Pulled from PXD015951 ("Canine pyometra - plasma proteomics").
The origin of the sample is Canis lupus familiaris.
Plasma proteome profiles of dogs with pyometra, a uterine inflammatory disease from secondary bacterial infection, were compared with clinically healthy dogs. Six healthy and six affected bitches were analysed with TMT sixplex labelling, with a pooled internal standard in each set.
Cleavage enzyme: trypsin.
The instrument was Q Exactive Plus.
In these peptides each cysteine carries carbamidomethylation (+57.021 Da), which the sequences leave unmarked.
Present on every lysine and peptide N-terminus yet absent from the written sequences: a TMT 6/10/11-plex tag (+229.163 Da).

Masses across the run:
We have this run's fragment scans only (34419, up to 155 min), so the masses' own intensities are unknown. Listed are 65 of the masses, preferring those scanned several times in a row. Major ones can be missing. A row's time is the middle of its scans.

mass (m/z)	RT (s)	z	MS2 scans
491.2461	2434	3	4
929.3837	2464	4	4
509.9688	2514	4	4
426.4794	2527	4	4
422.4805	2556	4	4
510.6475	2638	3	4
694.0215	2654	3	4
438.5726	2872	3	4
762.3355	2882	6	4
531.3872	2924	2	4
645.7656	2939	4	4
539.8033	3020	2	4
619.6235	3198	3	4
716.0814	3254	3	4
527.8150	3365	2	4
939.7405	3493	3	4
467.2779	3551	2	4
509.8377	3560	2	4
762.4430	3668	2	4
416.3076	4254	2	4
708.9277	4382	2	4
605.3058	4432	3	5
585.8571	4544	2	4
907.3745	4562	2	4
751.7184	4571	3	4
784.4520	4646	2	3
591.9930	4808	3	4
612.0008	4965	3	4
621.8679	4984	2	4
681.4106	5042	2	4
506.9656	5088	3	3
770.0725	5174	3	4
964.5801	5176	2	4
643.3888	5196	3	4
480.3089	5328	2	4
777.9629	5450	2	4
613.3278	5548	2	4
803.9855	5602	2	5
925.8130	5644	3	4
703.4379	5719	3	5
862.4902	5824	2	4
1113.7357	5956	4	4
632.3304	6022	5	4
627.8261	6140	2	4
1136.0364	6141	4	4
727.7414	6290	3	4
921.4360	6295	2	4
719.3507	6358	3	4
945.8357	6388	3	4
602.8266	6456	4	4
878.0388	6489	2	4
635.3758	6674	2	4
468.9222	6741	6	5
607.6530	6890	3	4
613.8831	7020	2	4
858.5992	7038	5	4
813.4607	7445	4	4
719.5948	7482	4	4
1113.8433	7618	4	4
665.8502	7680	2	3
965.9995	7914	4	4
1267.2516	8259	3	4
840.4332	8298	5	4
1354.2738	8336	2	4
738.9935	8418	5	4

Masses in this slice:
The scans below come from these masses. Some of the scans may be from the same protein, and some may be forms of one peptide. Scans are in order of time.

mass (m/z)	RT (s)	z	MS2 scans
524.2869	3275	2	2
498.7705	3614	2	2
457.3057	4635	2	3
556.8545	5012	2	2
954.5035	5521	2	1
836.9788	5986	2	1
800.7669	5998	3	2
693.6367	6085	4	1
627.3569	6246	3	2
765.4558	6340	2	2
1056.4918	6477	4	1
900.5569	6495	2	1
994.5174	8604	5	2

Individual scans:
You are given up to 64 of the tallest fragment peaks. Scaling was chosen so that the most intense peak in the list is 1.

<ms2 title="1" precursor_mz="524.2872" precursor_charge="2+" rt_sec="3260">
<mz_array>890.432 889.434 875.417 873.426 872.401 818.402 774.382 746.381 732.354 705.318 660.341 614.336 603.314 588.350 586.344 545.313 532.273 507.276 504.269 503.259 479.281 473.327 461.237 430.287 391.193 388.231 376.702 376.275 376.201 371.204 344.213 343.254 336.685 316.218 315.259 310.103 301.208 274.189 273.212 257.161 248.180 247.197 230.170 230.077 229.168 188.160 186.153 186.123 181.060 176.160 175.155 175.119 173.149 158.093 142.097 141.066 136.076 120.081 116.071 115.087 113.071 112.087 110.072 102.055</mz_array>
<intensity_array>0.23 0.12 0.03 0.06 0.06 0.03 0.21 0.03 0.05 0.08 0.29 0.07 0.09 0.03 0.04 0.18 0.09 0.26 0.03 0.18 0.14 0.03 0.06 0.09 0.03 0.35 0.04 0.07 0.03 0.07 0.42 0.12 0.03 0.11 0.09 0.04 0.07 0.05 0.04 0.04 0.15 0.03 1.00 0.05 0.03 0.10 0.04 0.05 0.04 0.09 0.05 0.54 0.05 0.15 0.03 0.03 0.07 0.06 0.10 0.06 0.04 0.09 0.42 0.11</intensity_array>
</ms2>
Call: ISDDNVR 0.99
Interpreted peaks:
whole tag 230.170
y1 175.119
y3 388.231
b4 660.341
b5 774.382
y4 503.259
b3 545.313
y1-NH3 158.093
b1 343.254
a1 315.259
immonium R-NH3 112.087
b2 430.287
y6 705.318
y3-NH3 371.204
y2 274.189
y2-NH3 257.161

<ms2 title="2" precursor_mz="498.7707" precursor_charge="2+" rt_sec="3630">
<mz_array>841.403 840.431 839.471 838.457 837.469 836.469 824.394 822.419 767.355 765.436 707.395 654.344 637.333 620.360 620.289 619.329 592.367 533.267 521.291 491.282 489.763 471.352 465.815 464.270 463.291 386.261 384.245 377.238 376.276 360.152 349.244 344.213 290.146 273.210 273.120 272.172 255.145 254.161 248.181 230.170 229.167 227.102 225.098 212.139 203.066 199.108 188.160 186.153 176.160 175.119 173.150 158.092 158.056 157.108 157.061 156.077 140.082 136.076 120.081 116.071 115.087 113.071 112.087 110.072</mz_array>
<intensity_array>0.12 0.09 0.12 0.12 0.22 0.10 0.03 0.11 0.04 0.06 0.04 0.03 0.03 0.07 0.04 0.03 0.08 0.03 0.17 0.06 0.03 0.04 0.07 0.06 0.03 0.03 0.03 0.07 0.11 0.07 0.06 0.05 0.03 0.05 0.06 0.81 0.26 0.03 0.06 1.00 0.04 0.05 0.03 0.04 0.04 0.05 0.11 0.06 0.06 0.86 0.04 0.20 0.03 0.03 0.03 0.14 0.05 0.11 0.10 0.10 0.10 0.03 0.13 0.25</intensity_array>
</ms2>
Call: FSGVSDR 0.99
Interpreted peaks:
whole tag 230.170
y1 175.119
y1-NH3 158.092
b3 521.291
immonium R-NH3 112.087
b6 822.419
immonium F 120.081
a4 592.367
b4 620.360
b1 377.238
y3-NH3 360.152
a1 349.244
y2-NH3 273.120
b2 464.270
b5 707.395
y5 533.267
y1-H2O 157.108
precursor-H2O^2 489.763
y2 290.146

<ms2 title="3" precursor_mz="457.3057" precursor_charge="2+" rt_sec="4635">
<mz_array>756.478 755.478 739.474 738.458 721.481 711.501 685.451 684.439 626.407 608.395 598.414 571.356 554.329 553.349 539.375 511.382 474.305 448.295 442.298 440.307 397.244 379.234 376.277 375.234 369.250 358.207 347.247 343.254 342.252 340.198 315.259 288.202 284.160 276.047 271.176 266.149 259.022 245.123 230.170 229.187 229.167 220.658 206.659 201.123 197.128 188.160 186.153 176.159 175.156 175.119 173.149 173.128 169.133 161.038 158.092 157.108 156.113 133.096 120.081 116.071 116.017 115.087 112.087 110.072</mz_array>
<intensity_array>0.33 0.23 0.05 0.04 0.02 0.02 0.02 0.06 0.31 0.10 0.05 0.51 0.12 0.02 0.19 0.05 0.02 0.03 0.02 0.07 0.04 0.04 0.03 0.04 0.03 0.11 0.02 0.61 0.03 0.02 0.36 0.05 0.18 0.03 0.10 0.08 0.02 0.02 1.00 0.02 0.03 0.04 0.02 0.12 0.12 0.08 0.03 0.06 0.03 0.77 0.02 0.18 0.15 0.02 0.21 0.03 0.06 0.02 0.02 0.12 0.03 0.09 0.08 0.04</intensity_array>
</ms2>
Call: no confident match

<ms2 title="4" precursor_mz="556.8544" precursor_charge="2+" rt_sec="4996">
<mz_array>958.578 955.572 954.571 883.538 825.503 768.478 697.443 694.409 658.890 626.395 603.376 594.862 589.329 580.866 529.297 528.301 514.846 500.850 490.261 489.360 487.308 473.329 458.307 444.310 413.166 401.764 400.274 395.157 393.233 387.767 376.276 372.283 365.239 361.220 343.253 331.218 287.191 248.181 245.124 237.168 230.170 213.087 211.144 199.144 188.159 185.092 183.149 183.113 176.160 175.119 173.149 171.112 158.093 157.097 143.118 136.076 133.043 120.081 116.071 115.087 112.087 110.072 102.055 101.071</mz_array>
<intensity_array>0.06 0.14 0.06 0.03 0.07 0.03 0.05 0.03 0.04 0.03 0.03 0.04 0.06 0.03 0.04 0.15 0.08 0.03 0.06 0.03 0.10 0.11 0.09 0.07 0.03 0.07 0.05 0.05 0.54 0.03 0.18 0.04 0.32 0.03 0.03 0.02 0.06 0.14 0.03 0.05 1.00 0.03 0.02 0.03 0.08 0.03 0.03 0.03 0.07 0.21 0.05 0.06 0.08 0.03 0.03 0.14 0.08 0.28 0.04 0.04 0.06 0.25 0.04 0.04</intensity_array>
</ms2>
Call: GLSPLAGLR 0.85
Interpreted peaks:
whole tag 230.170
y1 175.119
b3 487.308
y1-NH3 158.093
b7 825.503
immonium R-NH3 112.087
b1 287.191
b5 697.443
b2 400.274
a2 372.283
b6 768.478
y6 626.395

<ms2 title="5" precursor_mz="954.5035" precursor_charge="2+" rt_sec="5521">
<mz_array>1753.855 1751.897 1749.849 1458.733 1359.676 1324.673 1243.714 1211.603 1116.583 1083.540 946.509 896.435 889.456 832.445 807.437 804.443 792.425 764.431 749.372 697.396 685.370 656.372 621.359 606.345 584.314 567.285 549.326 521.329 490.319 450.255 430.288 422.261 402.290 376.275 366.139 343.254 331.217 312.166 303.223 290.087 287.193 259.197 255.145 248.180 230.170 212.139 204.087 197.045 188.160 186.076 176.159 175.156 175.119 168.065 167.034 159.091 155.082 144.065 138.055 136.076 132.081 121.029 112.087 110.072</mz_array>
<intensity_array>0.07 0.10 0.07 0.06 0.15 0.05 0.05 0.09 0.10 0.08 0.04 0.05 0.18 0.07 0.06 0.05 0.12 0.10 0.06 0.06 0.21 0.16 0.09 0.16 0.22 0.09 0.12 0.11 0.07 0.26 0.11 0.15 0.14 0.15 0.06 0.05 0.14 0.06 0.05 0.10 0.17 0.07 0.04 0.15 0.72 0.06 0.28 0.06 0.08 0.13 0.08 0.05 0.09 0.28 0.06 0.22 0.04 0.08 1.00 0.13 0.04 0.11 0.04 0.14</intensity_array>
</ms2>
Call: GYVGWYQQLPGTGPR 0.99
Interpreted peaks:
whole tag 230.170
b2 450.255
immonium W 159.091
y6 584.314
b1 287.193
b4 606.345
a2 422.261
y12 1359.676
immonium Y 136.076
b5 792.425
b3 549.326
a3 521.329
y10 1116.583
a5 764.431
b8 1211.603
y6-NH3 567.285
y1 175.119
b7 1083.540
a1 259.197
y13 1458.733
y7 697.396
y3-NH3 312.166
y8-H2O 807.437
b9 1324.673
y2-NH3 255.145
immonium R-NH3 112.087

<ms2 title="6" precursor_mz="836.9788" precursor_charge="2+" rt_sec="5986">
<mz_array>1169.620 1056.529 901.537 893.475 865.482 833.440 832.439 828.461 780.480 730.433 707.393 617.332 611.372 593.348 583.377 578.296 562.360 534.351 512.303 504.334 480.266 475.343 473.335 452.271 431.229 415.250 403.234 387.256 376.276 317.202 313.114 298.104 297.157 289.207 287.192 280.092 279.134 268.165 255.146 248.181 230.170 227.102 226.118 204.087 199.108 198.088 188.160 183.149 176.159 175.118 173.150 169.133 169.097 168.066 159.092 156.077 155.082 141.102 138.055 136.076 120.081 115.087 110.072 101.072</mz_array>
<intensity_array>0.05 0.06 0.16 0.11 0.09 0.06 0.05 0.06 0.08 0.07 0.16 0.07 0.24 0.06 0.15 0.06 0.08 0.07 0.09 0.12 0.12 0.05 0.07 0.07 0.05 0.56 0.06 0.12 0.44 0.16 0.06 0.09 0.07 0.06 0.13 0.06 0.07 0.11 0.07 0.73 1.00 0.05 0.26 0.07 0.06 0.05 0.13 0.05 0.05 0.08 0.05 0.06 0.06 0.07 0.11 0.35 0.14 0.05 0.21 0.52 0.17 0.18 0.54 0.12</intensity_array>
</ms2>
Call: SYLNWYLQK 0.99
Interpreted peaks:
whole tag 230.170
immonium Y 136.076
y1 376.276
b4 707.393
b1 317.202
immonium Q 101.072
b2 480.266
y2 504.334
immonium W 159.092
b5 893.475
a5 865.482
y4 780.480
a2 452.271
a1 289.207
b3 593.348
b6 1056.529
precursor-NH3^2 828.461
b7 1169.620

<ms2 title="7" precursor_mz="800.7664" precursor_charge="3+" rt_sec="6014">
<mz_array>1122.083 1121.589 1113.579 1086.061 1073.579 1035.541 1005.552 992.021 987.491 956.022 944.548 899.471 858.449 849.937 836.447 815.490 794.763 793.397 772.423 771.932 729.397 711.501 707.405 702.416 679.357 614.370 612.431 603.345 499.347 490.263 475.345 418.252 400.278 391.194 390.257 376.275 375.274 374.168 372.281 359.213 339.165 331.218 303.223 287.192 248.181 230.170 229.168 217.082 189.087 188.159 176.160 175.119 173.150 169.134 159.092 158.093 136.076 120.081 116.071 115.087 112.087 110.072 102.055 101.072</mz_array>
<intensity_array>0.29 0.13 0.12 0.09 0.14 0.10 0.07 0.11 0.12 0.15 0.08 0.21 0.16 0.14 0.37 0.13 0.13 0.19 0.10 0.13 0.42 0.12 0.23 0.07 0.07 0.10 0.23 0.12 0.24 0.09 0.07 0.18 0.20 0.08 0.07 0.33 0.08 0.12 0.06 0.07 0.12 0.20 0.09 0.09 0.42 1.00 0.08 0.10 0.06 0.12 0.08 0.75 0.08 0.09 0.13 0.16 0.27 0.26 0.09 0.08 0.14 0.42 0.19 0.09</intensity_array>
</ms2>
Call: TSPVDEEALREELVLVSER 0.99
Interpreted peaks:
whole tag 230.170
y1 175.119
b5 729.397
y14^2 836.447
y12^2 707.405
b14^2 899.471
b1 331.218
b12^2 793.397
immonium E 102.055
b2 418.252
b6 858.449
y1-NH3 158.093
b15^2 956.022
y9 1073.579
immonium R-NH3 112.087
b13^2 849.937
y7 815.490
precursor-H2O^3 794.763
y13^2 771.932
b7 987.491
b18^2 1113.579
y5 603.345
y3-NH3 374.168
y17^2 992.021
internal-SE 217.082
b4 614.370
y18^2 1035.541
a1 303.223
y4 490.263
y3 391.194
y8 944.548
y6 702.416
b16^2 1005.552
a2 390.257
internal-SE-CO 189.087

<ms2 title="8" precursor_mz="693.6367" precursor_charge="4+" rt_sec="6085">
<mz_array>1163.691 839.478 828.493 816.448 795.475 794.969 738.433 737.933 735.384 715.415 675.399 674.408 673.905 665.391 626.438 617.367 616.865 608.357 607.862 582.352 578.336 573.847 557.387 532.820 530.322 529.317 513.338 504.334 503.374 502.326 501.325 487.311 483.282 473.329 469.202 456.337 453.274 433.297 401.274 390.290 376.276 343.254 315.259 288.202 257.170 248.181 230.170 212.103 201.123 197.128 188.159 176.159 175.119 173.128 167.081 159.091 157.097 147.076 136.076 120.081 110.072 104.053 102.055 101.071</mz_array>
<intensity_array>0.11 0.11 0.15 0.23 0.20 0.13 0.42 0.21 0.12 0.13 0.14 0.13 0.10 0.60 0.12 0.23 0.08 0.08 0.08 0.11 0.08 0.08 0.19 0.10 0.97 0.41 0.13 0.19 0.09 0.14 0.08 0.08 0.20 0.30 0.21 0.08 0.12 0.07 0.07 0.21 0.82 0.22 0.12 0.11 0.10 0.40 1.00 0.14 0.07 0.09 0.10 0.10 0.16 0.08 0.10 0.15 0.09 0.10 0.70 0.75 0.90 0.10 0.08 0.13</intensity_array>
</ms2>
Call: AEATLLHVVPQGADMAVSTFQK 0.90
Interpreted peaks:
whole tag 230.170
immonium H 110.072
y1 376.276
immonium F 120.081
b14^2 816.448
internal-PQGAD 469.202
b7^2 483.282
y2 504.334
b6 828.493
immonium Q 101.071
b5 715.415
b9^2 582.352
y5 839.478
b9 1163.691
immonium M 104.053
b8^2 532.820
immonium E 102.055
y2-NH3 487.311

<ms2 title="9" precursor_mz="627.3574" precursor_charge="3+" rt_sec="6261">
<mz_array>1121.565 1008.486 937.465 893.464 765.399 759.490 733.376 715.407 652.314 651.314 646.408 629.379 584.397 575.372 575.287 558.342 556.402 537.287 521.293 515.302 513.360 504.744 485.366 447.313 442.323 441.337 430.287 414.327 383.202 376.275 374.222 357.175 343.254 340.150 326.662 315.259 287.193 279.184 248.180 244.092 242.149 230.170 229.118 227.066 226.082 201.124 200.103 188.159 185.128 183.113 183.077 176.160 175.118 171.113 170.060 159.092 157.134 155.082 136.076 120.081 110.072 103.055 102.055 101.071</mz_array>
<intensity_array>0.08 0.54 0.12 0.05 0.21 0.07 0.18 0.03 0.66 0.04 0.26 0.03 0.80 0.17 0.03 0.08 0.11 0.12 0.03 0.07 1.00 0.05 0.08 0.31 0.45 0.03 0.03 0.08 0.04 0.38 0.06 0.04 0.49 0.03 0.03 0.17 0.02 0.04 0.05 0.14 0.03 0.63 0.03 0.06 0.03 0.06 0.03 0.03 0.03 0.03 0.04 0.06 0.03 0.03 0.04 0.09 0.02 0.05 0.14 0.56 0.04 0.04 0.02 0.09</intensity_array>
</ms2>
Call: GSYDLQDLLAQAK 0.99
Interpreted peaks:
b4 652.314
whole tag 230.170
b7 1008.486
y1 376.275
y2 447.313
y4 646.408
b5 765.399
y3 575.372
immonium Y 136.076
b3 537.287
immonium Q 101.071
y8^2 558.342
b8 1121.565
y5 759.490
b2 374.222
b6 893.464
internal-DLQ 357.175
y2-NH3 430.287
y4-NH3 629.379
b1 287.193

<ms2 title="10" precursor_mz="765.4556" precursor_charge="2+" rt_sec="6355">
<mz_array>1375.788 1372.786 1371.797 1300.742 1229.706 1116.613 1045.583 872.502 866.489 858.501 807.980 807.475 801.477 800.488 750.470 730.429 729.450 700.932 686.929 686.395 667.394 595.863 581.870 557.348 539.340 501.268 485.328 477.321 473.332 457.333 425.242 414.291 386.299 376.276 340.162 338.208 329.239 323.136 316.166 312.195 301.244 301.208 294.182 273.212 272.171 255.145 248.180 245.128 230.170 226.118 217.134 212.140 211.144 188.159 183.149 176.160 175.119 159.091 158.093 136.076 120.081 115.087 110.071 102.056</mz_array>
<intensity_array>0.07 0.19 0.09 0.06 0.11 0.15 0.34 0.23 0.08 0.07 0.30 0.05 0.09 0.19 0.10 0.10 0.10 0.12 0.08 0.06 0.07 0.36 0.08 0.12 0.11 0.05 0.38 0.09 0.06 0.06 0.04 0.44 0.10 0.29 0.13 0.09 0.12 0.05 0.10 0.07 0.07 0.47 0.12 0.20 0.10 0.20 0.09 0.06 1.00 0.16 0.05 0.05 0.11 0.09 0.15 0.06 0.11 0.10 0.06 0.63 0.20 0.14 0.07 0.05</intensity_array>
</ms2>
Call: ALAPFAPITFPR 0.99
Interpreted peaks:
whole tag 230.170
b1 301.208
b2 414.291
b3 485.328
y9 1045.583
a1 273.212
immonium F 120.081
y2-NH3 255.145
b6 800.488
y10 1116.613
y1 175.119
y11 1229.706
b5 729.450
y2 272.171
y6 730.429
a2 386.299
internal-APF 316.166
a3 457.333
y1-NH3 158.093

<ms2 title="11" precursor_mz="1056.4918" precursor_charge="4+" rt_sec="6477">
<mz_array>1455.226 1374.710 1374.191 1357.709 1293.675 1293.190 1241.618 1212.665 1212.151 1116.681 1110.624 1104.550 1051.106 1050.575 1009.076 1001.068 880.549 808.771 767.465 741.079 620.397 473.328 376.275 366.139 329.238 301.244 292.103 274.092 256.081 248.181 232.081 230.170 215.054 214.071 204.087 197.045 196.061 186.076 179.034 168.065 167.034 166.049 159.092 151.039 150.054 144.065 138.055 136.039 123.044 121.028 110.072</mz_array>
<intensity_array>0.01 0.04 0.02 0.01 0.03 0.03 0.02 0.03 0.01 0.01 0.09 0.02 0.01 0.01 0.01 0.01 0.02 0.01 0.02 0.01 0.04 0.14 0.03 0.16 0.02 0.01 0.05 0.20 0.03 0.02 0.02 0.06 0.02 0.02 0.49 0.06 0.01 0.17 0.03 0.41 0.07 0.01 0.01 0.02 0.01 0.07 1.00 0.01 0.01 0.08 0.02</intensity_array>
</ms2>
Call: VN(HexNAc4Hex5NeuAc2)LTEDHVLFFPK picked at isotope +1 0.90
Interpreted peaks:
ox HexNAc fragment 138.055
ox HexNAc 204.087
ox HexNAc-2H2O 168.065
ox NeuAc-H2O 274.092
ox HexNAc-H2O 186.076
ox HexHexNAc 366.139
y2 473.328
Y1^2 1110.624
ox HexNAc fragment 144.065
whole tag 230.170
ox NeuAc 292.103
y3 620.397
y1 376.275
Y3^2 1293.190
y5 880.549
immonium H 110.072
y4 767.465
b1 329.238
Y2^2 1212.151
Y0^2 1009.076
y7 1116.681
Y5^2 1455.226
a1 301.244

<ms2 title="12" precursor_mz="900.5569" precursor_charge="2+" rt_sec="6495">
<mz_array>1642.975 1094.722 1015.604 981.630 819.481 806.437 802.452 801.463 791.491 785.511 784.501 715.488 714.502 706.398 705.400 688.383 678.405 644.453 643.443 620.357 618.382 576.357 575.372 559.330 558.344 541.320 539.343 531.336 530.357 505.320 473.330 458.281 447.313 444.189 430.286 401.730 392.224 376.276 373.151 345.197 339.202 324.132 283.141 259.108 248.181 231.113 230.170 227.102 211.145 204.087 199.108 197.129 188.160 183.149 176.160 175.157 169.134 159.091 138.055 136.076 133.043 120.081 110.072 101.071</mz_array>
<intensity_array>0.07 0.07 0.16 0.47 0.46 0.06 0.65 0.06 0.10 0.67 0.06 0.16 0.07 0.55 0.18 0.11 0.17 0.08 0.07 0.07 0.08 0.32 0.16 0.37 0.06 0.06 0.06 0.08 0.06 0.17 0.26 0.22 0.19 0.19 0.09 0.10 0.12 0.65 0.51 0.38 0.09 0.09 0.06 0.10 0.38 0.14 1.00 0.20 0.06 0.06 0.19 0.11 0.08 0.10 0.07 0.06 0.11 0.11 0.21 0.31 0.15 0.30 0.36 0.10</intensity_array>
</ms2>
Call: DLTFLPVPIQAK 0.99
Interpreted peaks:
whole tag 230.170
y5 785.511
y1 376.276
b4 706.398
y7 981.630
b5 819.481
b1 345.197
b3 559.330
immonium F 120.081
b2 458.281
y2 447.313
a4 678.405
b7 1015.604
y3 575.372
b4-H2O 688.383
internal-PV-CO 169.134
internal-PV 197.129
internal-LP-CO 183.149
a5 791.491
immonium Q 101.071
a2 430.286
internal-PIQ 339.202
a3 531.336
y8 1094.722
y8-NH3^2 539.343
internal-LP 211.145
b3-H2O 541.320
y3-NH3 558.344

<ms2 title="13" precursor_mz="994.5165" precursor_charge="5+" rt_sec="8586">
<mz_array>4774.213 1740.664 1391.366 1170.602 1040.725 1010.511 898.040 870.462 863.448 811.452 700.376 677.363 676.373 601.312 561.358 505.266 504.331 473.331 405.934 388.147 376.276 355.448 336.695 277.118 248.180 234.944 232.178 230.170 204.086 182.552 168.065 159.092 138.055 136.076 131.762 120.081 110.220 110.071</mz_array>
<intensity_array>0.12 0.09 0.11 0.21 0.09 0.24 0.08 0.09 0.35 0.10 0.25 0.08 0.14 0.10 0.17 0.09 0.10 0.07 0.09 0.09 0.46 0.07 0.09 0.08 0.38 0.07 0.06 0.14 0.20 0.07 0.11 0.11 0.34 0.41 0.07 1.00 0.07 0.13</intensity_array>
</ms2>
Call: unassigned

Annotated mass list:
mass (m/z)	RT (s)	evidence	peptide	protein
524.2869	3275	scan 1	ISDDNVR	AGT
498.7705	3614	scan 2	FSGVSDR	Ig-like domain-containing protein (A0A8C0SLK7)
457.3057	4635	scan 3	unlabelled	-
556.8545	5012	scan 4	GLSPLAGLR	AGT
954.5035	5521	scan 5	GYVGWYQQLPGTGPR	Ig-like domain-containing protein (A0A8I3P8D5)
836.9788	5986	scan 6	SYLNWYLQK	Ig-like domain-containing protein (A0A8C0SLK7)
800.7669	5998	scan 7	TSPVDEEALREELVLVSER	AGT
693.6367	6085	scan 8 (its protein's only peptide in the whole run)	AEATLLHVVPQGADMAVSTFQK	C8G (rests on one peptide)
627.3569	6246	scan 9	GSYDLQDLLAQAK	AGT
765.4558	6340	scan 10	ALAPFAPITFPR	AGT
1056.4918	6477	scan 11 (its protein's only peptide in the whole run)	VN(HexNAc4Hex5NeuAc2)LTEDHVLFFPK picked at isotope +1	C8G (rests on one peptide)
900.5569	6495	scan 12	DLTFLPVPIQAK	AGT
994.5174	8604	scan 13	unlabelled	-

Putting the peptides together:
- Scans 1, 4, 7, 9, 10 and 12: 6 peptides of Angiotensinogen (AGT, A0A8C0NFU3). These scans cover residues 117-147, 278-289, 343-351, 441-453 and 467-473 of its 539 residues.
- Scans 2 and 6: 2 peptides of Ig-like domain-containing protein (A0A8C0SLK7). These scans cover residues 56-64 and 80-86 of its 162 residues.
- Scans 8 and 11: 2 peptides of Complement component C8 gamma chain (C8G, A0A8I3RSI3). These scans cover residues 70-91 and 172-184 of its 202 residues.